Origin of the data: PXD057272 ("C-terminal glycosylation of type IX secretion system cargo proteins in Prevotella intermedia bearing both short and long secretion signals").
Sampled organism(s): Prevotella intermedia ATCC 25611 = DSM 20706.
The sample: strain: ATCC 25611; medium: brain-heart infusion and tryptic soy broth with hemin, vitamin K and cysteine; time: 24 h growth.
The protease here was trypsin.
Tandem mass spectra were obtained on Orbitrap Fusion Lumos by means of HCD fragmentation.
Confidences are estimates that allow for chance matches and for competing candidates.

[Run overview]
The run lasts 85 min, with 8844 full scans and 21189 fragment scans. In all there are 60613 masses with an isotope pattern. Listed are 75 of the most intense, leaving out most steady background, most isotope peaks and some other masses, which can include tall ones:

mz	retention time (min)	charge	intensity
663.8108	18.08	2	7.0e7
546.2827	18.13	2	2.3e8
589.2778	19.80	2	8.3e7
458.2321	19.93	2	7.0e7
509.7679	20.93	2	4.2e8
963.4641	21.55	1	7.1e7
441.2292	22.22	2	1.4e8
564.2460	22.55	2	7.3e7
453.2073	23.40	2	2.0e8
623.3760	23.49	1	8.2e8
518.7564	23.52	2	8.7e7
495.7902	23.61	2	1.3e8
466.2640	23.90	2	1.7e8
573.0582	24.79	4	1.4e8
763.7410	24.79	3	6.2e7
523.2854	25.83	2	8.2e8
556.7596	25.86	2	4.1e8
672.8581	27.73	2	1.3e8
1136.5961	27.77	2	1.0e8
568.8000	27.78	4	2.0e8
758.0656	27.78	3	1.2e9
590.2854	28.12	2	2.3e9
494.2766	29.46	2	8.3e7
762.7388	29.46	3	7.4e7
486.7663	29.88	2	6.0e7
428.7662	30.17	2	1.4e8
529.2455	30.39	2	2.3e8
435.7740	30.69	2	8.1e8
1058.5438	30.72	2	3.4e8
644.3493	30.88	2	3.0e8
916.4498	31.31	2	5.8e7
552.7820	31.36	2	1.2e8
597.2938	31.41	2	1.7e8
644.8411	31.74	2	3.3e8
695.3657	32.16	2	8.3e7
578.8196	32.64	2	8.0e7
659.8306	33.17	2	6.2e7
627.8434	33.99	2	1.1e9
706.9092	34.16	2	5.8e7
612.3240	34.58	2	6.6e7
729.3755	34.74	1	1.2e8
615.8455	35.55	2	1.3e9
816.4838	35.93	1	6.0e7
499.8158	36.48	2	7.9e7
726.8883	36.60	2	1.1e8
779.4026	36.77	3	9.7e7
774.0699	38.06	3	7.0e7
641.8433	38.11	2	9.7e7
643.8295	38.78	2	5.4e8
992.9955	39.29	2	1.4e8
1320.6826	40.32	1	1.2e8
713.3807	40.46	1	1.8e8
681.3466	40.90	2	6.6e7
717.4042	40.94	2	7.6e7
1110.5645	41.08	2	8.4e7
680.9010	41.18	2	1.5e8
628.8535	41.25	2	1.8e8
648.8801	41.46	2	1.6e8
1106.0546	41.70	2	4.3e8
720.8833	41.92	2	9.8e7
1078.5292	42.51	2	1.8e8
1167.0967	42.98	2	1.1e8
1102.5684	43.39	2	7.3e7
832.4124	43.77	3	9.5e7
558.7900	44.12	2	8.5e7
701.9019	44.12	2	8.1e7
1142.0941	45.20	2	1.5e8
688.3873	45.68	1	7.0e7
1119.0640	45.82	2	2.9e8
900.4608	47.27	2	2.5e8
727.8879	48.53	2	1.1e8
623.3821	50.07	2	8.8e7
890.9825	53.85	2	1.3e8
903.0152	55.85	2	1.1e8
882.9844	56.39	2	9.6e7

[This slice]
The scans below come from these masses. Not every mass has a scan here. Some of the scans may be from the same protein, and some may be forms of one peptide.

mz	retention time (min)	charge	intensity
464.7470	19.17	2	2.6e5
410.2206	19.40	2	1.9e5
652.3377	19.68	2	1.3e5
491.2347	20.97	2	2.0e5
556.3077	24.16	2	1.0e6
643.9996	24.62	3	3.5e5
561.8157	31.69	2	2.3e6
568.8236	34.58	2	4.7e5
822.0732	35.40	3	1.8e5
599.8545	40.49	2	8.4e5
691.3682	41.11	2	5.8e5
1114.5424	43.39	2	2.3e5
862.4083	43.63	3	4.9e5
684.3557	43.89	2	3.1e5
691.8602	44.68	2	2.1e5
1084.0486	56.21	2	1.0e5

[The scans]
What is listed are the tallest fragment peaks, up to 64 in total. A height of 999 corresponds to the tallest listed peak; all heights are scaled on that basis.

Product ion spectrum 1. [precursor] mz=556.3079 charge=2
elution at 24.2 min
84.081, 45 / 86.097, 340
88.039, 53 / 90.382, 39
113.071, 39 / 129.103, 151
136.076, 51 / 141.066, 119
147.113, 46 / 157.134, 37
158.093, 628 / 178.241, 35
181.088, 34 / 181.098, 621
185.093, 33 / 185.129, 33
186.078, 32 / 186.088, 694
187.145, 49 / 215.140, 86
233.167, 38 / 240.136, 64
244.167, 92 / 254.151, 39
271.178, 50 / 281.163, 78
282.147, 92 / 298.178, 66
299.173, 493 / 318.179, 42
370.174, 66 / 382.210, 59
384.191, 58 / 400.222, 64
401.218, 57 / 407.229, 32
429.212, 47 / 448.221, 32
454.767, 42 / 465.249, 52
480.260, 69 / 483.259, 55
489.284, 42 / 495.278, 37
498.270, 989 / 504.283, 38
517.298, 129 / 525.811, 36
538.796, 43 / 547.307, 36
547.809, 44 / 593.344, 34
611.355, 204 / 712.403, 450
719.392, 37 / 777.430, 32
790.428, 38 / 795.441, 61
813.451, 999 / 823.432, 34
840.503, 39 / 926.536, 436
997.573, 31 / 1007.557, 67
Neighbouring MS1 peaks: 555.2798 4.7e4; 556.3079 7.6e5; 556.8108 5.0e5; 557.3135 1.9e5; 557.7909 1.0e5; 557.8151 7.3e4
Sequences that fit:
1. GGAIPELGEIR 90%
Protein: a variant or close relative of GDP-L-fucose synthase (fcl, A0A2D3L4I9)
Annotated peaks: 813.451 = y7; 186.088 = b3; 158.093 = a3; 299.173 = b4; 926.536 = y8; 86.097 = immonium L/I; 281.163 = b4-H2O; 400.222 = y3-NH3; 795.441 = y7-H2O; 271.178 = y2-NH3; 547.809 = precursor-H2O++ M+1; 454.767 = y8-H2O++; 157.134 = int AI-CO; 547.307 = precursor-H2O++; 185.129 = int AI; 407.229 = y7++; 997.573 = y9

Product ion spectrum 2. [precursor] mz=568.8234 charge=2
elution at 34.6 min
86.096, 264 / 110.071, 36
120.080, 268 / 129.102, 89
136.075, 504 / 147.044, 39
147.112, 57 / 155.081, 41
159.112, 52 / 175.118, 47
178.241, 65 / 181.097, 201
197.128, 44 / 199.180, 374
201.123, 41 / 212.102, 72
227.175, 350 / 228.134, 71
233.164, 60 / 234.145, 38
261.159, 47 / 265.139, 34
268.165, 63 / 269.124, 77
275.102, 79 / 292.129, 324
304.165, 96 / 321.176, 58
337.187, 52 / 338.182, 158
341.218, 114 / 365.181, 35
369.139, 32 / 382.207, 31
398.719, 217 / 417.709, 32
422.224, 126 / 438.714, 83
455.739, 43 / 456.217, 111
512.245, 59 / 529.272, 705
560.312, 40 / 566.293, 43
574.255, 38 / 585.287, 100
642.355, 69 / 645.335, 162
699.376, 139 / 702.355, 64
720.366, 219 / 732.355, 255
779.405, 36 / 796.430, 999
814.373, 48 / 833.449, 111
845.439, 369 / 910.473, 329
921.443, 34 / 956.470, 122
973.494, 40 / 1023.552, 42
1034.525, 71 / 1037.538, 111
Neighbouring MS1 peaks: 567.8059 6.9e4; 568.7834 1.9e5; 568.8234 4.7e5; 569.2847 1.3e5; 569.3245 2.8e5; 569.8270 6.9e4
Sequences that fit:
1. ILNPGIPE[+14.0157]NR 85%
Protein: Uncharacterized protein (CUB97_00955, A0A2M8M6Y1)
Annotated peaks: 796.430 = y7; 529.272 = y4; 199.180 = a2; 227.175 = b2; 910.473 = y8; 86.096 = immonium L/I; 398.719 = y7++; 699.376 = y6; 341.218 = b3; 269.124 = int NPG; 212.102 = int NP; 228.134 = int LN; 642.355 = y5; 268.165 = int PGI; 512.245 = y4-NH3; 175.118 = y1; 455.739 = y8++; 1023.552 = y9; 155.081 = int PG; 560.312 = precursor-NH3++; 779.405 = y7-NH3; 382.207 = int LNPG

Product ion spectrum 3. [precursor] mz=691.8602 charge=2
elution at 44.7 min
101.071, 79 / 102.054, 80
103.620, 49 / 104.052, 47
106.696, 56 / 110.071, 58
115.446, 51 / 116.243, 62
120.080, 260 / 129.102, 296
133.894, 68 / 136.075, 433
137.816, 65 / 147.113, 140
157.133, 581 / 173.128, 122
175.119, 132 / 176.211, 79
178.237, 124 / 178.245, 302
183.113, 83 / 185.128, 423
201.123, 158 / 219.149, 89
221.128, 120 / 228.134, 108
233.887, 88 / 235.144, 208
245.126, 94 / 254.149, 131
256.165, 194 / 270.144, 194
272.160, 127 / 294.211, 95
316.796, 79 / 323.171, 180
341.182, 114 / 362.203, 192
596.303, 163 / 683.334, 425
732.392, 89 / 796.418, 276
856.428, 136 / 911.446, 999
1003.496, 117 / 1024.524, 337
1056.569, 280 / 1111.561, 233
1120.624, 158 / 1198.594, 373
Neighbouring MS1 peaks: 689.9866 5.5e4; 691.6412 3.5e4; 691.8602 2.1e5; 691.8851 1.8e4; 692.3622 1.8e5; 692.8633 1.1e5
Sequences that fit:
1. ALSSLN[+0.9840]LSSFNTK 99%
Protein: BspA family leucine-rich repeat surface protein (CTM62_08320, A0A2D3L8H1)
Annotated peaks: 911.446 = y8; 157.133 = a2; 683.334 = y6; 185.128 = b2; 1198.594 = y11; 1024.524 = y9; 129.102 = y1-H2O; 796.418 = y7; 120.080 = immonium F; 1111.561 = y10; 362.203 = y3; 596.303 = y5; 201.123 = int LS; 147.113 = y1; 254.149 = b3-H2O; 272.160 = b3; 173.128 = int LS-CO; 341.182 = b4-H2O; 183.113 = int LS-H2O

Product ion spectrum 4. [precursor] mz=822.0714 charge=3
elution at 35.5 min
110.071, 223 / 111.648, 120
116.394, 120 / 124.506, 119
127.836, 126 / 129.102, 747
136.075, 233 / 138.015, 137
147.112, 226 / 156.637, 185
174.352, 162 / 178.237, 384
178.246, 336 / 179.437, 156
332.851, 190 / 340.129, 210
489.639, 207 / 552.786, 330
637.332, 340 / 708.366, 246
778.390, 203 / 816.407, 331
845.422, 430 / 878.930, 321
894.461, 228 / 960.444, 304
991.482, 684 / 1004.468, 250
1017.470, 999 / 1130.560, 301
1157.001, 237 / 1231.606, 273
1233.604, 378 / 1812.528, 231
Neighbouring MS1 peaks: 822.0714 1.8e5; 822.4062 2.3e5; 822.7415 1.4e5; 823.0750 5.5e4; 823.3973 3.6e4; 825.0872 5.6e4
Sequences that fit:
1. KVDFQGTTNLETIGDHAFQNTK 90%
Protein: Cell surface protein (CUC04_01265, A0A2G9IEI3)
Annotated peaks: 1017.470 = y9; 129.102 = y1-H2O; 991.482 = b9; 845.422 = y7; 1233.604 = b11; 637.332 = y5; 816.407 = precursor-NH3+++; 552.786 = b10++; 878.930 = b16++; 960.444 = y8; 1130.560 = y10; 1231.606 = y11; 708.366 = y6; 147.112 = y1; 110.071 = immonium H

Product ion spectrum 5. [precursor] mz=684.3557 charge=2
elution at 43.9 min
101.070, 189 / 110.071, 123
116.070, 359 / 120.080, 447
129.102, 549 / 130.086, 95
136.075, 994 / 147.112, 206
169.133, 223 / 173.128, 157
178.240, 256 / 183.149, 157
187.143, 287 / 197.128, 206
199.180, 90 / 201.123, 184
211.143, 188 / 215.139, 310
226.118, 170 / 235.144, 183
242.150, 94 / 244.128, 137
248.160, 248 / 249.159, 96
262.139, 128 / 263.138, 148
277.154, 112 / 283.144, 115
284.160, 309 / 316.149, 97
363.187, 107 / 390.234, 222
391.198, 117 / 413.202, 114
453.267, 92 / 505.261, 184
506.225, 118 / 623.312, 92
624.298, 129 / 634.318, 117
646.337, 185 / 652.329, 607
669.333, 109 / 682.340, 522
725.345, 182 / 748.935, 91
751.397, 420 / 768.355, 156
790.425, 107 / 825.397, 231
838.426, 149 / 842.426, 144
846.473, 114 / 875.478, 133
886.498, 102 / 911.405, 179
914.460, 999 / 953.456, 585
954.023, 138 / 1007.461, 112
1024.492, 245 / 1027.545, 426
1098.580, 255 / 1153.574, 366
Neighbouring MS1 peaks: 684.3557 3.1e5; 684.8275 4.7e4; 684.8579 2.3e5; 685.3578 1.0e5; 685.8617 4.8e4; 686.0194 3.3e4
Sequences that fit:
1. LTSLDLTNFN[+0.9840]TK 95%
Protein: BspA family leucine-rich repeat surface protein (CTM62_08320, A0A2D3L8H1)
Annotated peaks: 953.456 = y8; 129.102 = y1-H2O; 120.080 = immonium F; 1153.574 = y10; 215.139 = b2; 284.160 = b3-H2O; 187.143 = a2; 248.160 = y2; 147.112 = y1; 197.128 = b2-H2O; 725.345 = y6; 838.426 = y7; 624.298 = y5; 363.187 = y3; 316.149 = int SLD; 130.086 = y1-NH3

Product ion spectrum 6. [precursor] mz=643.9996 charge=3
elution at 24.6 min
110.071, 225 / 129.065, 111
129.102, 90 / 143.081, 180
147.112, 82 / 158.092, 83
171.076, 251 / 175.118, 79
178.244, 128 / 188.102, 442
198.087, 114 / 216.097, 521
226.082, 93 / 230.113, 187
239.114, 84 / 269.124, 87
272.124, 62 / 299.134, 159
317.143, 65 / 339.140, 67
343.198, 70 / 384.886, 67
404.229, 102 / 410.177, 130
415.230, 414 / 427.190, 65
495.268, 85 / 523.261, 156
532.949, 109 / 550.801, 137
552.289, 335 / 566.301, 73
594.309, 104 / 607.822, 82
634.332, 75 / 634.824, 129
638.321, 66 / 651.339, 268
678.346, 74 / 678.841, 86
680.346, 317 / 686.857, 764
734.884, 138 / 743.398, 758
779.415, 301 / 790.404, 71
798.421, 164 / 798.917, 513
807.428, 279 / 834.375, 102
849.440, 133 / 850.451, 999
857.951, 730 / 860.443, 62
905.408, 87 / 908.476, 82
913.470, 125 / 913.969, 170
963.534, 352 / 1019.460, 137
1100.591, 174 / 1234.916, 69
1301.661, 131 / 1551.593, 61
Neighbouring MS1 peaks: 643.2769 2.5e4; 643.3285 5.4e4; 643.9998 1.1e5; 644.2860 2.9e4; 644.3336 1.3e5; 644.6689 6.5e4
Sequences that fit:
1. NTTQLASNHIAIQHPER 99%
Protein: a variant or close relative of Uncharacterized protein (CUB97_00955, A0A2M8M6Y1)
Annotated peaks: 850.451 = y7; 686.857 = y12++; 743.398 = y13++; 857.951 = y15++; 216.097 = b2; 798.917 = y14-NH3++; 188.102 = a2; 963.534 = y8; 779.415 = y6; 807.428 = y14++; 651.339 = y11++; 110.071 = immonium H; 230.113 = int TQ; 1100.591 = y9; 798.421 = y14-H2O++; 299.134 = b3-H2O; 734.884 = y13-NH3++; 550.801 = y9++; 849.440 = y15-NH3++; 1301.661 = y11; 410.177 = int ASNH; 198.087 = b2-H2O; 158.092 = y1-NH3; 908.476 = y16++; 607.822 = y10++; 175.118 = y1; 678.346 = y12-NH3++; 343.198 = int TQL; 339.140 = int SNH; 638.321 = precursor-NH3+++; 427.190 = b4-H2O; 317.143 = b3

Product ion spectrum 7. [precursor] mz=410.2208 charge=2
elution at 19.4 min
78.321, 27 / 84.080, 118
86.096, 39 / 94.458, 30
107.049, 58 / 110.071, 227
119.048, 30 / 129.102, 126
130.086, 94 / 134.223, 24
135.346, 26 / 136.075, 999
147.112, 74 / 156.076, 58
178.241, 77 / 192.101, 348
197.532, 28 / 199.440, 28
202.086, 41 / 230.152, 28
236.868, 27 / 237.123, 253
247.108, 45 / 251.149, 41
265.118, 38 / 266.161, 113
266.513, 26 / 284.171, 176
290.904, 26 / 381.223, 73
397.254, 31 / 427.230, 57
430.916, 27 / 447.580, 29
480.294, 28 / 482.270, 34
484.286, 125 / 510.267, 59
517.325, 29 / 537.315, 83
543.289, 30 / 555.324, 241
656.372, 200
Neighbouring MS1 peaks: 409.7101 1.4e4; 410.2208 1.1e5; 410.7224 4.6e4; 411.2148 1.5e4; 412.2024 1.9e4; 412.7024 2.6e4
Sequences that fit:
1. YTASLHK 99%
Protein: Xanthan lyase (D2S45_09585, A0A3R8G6L3)
Annotated peaks: 136.075 = immonium Y; 237.123 = a2; 555.324 = y5; 110.071 = immonium H; 656.372 = y6; 284.171 = y2; 129.102 = y1-H2O; 484.286 = y4; 84.080 = immonium K-NH3; 266.161 = y2-H2O; 130.086 = y1-NH3; 537.315 = y5-H2O; 147.112 = y1; 247.108 = b2-H2O; 251.149 = int LH; 86.096 = immonium L/I; 265.118 = b2; 397.254 = y3

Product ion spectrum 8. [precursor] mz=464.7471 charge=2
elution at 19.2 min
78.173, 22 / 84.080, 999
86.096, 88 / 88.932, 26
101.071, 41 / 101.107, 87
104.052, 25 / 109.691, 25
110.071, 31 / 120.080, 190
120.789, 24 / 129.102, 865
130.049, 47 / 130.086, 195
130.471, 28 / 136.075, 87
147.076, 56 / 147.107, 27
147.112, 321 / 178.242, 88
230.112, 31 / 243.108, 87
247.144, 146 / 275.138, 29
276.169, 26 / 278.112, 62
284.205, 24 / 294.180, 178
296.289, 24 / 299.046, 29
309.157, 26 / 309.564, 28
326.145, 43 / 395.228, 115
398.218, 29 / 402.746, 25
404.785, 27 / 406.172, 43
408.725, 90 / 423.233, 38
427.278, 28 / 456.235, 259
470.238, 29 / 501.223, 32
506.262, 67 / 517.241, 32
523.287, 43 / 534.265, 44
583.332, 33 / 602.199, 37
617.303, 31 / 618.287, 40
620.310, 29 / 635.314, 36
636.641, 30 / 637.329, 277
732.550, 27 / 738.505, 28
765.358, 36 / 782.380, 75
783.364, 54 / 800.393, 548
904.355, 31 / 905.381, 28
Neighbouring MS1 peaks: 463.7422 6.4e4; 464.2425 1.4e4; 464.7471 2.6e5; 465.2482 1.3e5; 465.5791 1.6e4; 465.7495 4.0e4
Sequences that fit:
1. KYNQTFK 99%
Protein: Cell surface protein (CUC04_01265, A0A2G9IEI3)
Annotated peaks: 84.080 = immonium K-NH3; 129.102 = y1-H2O; 800.393 = y6; 147.112 = y1; 637.329 = y5; 456.235 = precursor-NH3++; 130.086 = y1-NH3; 120.080 = immonium F; 294.180 = y2; 395.228 = y3; 101.107 = a1; 136.075 = immonium Y; 243.108 = int NQ; 782.380 = b6; 506.262 = y4-NH3; 278.112 = int YN; 783.364 = y6-NH3; 534.265 = b4; 406.172 = int YNQ; 523.287 = y4; 101.071 = immonium Q; 618.287 = b5-NH3; 635.314 = b5; 765.358 = b6-NH3; 517.241 = b4-NH3; 617.303 = b5-H2O; 230.112 = int QT; 275.138 = b2-NH3; 276.169 = y2-H2O; 309.157 = b5-H2O++

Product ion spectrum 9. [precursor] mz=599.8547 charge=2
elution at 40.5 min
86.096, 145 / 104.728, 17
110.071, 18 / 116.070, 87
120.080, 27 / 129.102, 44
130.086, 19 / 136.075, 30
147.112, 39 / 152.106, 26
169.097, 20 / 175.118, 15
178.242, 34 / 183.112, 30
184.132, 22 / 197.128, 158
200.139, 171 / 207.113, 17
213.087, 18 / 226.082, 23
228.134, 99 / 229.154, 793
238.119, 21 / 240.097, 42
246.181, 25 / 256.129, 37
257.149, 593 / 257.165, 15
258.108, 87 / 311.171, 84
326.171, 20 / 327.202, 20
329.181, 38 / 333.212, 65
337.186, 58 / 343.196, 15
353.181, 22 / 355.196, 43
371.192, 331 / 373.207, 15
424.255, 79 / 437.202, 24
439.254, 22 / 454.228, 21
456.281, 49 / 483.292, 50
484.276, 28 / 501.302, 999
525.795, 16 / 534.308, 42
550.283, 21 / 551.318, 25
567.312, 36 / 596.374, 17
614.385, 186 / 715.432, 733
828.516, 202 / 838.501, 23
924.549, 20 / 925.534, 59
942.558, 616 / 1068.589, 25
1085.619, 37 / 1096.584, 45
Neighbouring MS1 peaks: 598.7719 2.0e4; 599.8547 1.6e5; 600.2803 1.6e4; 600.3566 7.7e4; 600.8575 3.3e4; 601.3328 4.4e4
Sequences that fit:
1. LE[+14.0157]NITIPASVK 90%
Protein: Cell surface protein (CUC04_01265, A0A2G9IEI3)
Annotated peaks: 501.302 = y5; 229.154 = a2; 715.432 = y7; 942.558 = y9; 257.149 = b2; 371.192 = b3; 828.516 = y8; 614.385 = y6; 200.139 = int NI-CO; 86.096 = immonium L/I; 228.134 = int NI; 258.108 = int E[+14.0157]N; 311.171 = int NIT-H2O; 333.212 = y3; 925.534 = y9-NH3; 483.292 = y5-H2O; 456.281 = a4; 129.102 = y1-H2O; 355.196 = int PASV; 240.097 = int E[+14.0157]N-H2O; 534.308 = y10-H2O++; 147.112 = y1; 329.181 = int NIT; 256.129 = int PAS; 1085.619 = y10; 567.312 = b5-H2O; 484.276 = b4; 1068.589 = y10-NH3; 246.181 = y2; 353.181 = b3-H2O; 238.119 = int PAS-H2O; 169.097 = int PA; 924.549 = y9-H2O; 130.086 = y1-NH3; 596.374 = y6-H2O; 343.196 = a3

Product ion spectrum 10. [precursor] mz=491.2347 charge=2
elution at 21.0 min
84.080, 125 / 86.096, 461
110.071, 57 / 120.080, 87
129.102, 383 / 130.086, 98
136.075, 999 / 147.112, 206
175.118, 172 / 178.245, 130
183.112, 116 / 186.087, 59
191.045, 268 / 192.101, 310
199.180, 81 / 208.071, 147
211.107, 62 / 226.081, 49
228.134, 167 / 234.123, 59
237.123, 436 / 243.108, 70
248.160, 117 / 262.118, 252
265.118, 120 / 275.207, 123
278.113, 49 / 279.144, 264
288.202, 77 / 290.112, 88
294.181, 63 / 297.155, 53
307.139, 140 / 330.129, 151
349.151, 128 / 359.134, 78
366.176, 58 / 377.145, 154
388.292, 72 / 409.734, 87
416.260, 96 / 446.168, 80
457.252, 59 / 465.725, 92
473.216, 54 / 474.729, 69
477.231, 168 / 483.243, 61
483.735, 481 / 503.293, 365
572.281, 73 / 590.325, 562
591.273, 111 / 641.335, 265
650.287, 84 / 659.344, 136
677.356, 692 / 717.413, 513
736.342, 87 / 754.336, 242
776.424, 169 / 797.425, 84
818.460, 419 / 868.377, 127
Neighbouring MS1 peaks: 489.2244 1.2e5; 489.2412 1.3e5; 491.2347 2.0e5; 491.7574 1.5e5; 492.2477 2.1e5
Sequences that fit:
1. LNYNGGDTK 99%
Protein: Uncharacterized protein (CUB97_00955, A0A2M8M6Y1)
Annotated peaks: 136.075 = immonium Y; 86.096 = immonium L/I; 129.102 = y1-H2O; 754.336 = y7; 147.112 = y1; 477.231 = y5; 228.134 = b2; 868.377 = y8; 84.080 = immonium K-NH3; 248.160 = y2; 591.273 = y6; 130.086 = y1-NH3; 211.107 = b2-NH3

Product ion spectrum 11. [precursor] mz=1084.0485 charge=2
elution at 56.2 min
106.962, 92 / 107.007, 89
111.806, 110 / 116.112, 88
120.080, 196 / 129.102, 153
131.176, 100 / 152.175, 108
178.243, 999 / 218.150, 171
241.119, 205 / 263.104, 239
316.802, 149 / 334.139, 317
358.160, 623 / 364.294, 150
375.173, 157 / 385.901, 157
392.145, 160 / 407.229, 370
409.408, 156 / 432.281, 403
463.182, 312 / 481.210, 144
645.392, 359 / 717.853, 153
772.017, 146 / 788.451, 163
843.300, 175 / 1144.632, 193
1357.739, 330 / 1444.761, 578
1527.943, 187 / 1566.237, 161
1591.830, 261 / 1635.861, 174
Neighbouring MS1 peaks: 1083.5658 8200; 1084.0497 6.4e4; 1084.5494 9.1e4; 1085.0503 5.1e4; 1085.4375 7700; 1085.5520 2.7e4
Sequences that fit:
1. IEDFAFSDVQNLE[+14.0157]NVTIAK 40%
Protein: Cell surface protein (CUC04_01265, A0A2G9IEI3), if the peptide is right
Annotated peaks: 358.160 = b3; 1444.761 = y13; 432.281 = y4; 645.392 = y6; 1357.739 = y12; 334.139 = int DFA; 463.182 = int EDFA; 1591.830 = y14; 120.080 = immonium F; 218.150 = y2; 788.451 = y7; 392.145 = int EDF; 129.102 = y1-H2O; 481.210 = int DFAF

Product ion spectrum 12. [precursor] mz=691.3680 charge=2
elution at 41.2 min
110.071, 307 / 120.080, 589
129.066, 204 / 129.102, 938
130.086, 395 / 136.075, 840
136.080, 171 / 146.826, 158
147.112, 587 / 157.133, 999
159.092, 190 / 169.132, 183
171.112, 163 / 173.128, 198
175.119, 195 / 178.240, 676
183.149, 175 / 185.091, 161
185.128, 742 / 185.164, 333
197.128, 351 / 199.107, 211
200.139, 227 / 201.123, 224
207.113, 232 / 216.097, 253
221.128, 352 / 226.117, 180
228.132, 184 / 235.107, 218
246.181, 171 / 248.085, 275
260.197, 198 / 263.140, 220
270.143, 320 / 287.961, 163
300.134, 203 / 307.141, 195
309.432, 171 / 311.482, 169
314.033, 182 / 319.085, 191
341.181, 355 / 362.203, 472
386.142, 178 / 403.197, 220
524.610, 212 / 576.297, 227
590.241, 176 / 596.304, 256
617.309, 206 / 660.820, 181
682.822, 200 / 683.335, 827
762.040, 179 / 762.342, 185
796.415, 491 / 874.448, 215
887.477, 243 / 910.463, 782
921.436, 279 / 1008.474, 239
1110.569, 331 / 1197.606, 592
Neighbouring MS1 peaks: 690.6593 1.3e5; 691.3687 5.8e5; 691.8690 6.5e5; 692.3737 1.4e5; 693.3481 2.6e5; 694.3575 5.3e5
Compared with scan 3, the neutral mass is about 0.98 Da lighter. Recurring here: that scan's b2, y1, y3, y5, y6 and y7. Shifted by that mass: scan 3's y8 to 910.463, y10 to 1110.569, y11 to 1197.606.
Sequences that fit:
1. ALSSLNLSSFNTK 99%
Protein: BspA family leucine-rich repeat surface protein (CTM62_08320, A0A2D3L8H1)
Annotated peaks: 157.133 = a2; 129.102 = y1-H2O; 683.335 = y6; 910.463 = y8; 185.128 = b2; 1197.606 = y11; 120.080 = immonium F; 147.112 = y1; 796.415 = y7; 362.203 = y3; 130.086 = y1-NH3; 341.181 = b4-H2O; 1110.569 = y10; 596.304 = y5

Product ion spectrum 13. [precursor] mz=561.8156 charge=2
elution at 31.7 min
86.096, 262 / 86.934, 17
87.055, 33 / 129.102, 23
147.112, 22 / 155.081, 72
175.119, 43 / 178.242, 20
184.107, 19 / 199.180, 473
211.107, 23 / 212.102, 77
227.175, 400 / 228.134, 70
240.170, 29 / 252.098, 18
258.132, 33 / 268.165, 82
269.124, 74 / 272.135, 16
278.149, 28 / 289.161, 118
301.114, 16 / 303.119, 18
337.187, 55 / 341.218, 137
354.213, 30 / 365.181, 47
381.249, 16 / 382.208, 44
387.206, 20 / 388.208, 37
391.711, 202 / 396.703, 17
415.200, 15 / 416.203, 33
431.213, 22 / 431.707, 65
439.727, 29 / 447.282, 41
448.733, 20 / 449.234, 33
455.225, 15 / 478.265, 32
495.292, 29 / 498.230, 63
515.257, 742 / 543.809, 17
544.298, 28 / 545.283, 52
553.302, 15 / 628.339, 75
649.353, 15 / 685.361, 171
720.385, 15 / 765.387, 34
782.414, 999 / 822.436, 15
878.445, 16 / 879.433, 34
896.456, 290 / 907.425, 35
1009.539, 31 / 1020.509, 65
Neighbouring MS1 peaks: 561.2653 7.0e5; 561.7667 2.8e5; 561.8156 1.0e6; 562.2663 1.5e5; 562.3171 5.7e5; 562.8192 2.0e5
Compared with scan 2, this peptide measures about 14.02 Da lighter. The peaks in common include scan 2's b2, b3 and y1. Shifted by that mass, divided by the ion's charge: that scan's y4 to 515.257, y5 to 628.339, y6 to 685.361, y7 to 782.414, y7++ to 391.711.
Sequences that fit:
1. ILNPGIPENR 99%
Protein: Uncharacterized protein (CUB97_00955, A0A2M8M6Y1)
Annotated peaks: 782.414 = y7; 515.257 = y4; 199.180 = a2; 227.175 = b2; 896.456 = y8; 86.096 = immonium L/I; 391.711 = y7++; 685.361 = y6; 341.218 = b3; 289.161 = y2; 268.165 = int PGI; 212.102 = int NP; 628.339 = y5; 269.124 = int NPG; 155.081 = int PG; 228.134 = int LN; 498.230 = y4-NH3; 382.208 = int LNPG; 175.119 = y1; 879.433 = y8-NH3; 765.387 = y7-NH3; 87.055 = immonium N; 478.265 = b5-NH3; 1009.539 = y9; 439.727 = y8-H2O++; 495.292 = b5; 448.733 = y8++; 184.107 = int NP-CO; 878.445 = y8-H2O; 272.135 = y2-NH3; 553.302 = precursor-NH3++

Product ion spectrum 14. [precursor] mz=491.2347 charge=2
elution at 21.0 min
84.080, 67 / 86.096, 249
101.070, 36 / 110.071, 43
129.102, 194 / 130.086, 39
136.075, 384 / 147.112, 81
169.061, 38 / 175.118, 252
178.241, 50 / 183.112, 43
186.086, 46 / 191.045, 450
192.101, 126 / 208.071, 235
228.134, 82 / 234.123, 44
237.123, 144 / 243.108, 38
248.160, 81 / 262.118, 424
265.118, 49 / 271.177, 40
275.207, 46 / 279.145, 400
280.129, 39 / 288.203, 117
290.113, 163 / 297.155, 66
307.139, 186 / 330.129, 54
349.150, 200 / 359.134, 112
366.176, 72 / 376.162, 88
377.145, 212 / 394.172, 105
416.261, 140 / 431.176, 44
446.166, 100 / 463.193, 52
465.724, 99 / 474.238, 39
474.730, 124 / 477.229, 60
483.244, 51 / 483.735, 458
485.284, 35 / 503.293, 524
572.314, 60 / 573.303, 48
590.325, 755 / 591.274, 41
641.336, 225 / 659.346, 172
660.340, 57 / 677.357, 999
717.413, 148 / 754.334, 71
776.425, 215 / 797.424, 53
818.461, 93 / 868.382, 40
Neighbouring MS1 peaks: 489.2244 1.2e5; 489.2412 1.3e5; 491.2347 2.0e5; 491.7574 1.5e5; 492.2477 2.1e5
Same precursor as scan 10 and at about the same time. The peaks in common include that scan's b2, y1, y2, y5, y6, y7 and y8.
Sequences that fit:
1. LNYNGGDTK 90%
Protein: Uncharacterized protein (CUB97_00955, A0A2M8M6Y1)
Annotated peaks: 136.075 = immonium Y; 86.096 = immonium L/I; 129.102 = y1-H2O; 228.134 = b2; 248.160 = y2; 147.112 = y1; 754.334 = y7; 84.080 = immonium K-NH3; 477.229 = y5; 591.274 = y6; 868.382 = y8; 130.086 = y1-NH3

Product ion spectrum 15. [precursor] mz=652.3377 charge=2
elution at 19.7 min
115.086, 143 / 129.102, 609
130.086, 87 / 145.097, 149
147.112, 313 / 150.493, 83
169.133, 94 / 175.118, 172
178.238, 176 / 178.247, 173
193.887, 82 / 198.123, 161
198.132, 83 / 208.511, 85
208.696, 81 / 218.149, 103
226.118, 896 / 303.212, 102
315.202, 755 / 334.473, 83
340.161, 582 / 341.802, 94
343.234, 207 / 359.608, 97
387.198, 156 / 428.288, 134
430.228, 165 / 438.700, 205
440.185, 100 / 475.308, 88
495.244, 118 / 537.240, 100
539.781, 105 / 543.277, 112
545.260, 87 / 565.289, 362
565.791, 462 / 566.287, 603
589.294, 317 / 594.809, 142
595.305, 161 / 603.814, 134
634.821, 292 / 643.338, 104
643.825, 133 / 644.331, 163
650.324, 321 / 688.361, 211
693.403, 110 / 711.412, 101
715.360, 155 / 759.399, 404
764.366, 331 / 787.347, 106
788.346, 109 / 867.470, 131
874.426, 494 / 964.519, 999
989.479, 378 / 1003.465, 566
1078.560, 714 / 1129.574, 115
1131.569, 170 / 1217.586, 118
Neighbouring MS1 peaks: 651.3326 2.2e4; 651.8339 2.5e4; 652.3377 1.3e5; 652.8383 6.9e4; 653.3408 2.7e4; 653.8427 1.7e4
Sequences that fit:
1. PQNPSSHQLPAK 99%
Protein: Uncharacterized protein (CUB97_00955, A0A2M8M6Y1)
Annotated peaks: 964.519 = y9; 226.118 = b2; 315.202 = y3; 1078.560 = y10; 129.102 = y1-H2O; 340.161 = b3; 989.479 = b9; 650.324 = int PSSHQL; 147.112 = y1; 438.700 = b8++; 644.331 = precursor-NH3++ M+1; 595.305 = y11-NH3++; 198.123 = a2; 594.809 = y11-H2O++; 428.288 = y4; 603.814 = y11++; 643.825 = precursor-NH3++; 867.470 = y8; 495.244 = b9++; 693.403 = y6; 539.781 = y10++; 643.338 = precursor-H2O++; 218.149 = y2; 440.185 = int SSHQ; 537.240 = int PSSHQ; 130.086 = y1-NH3

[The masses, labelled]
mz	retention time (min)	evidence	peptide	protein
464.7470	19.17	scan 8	KYNQTFK	Cell surface protein (A0A2G9IEI3)
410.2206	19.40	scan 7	YTASLHK	Xanthan lyase (A0A3R8G6L3)
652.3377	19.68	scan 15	PQNPSSHQLPAK	Uncharacterized protein (A0A2M8M6Y1)
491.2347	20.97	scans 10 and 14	LNYNGGDTK	Uncharacterized protein (A0A2M8M6Y1)
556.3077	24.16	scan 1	GGAIPELGEIR	a variant or close relative of fcl
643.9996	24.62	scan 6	NTTQLASNHIAIQHPER	a variant or close relative of Uncharacterized protein (A0A2M8M6Y1)
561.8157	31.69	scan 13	ILNPGIPENR	Uncharacterized protein (A0A2M8M6Y1)
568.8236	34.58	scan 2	ILNPGIPE[+14.0157]NR	Uncharacterized protein (A0A2M8M6Y1)
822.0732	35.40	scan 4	KVDFQGTTNLETIGDHAFQNTK	Cell surface protein (A0A2G9IEI3)
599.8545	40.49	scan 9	LE[+14.0157]NITIPASVK	Cell surface protein (A0A2G9IEI3)
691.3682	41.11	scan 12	ALSSLNLSSFNTK	BspA family leucine-rich repeat surface protein (A0A2D3L8H1)
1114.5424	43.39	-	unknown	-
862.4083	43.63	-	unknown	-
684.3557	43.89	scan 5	LTSLDLTNFN[+0.9840]TK	BspA family leucine-rich repeat surface protein (A0A2D3L8H1)
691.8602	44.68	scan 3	ALSSLN[+0.9840]LSSFNTK	BspA family leucine-rich repeat surface protein (A0A2D3L8H1)
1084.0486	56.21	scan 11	IEDFAFSDVQNLE[+14.0157]NVTIAK (only a guess)	Cell surface protein (A0A2G9IEI3), if the peptide is right

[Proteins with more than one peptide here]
- Scans 2, 6, 10, 13, 14 and 15: 4 peptides of Uncharacterized protein (CUB97_00955, A0A2M8M6Y1) or of its close relatives.
- Scans 3, 5 and 12: 2 peptides of BspA family leucine-rich repeat surface protein (CTM62_08320, A0A2D3L8H1). These scans cover residues 186-198 and 369-380 of its 494 residues.
- Scans 4, 8 and 9: 3 peptides of Cell surface protein (CUC04_01265, A0A2G9IEI3). These scans cover residues 419-451 and 737-743 of its 1117 residues. Scan 11 may belong here too.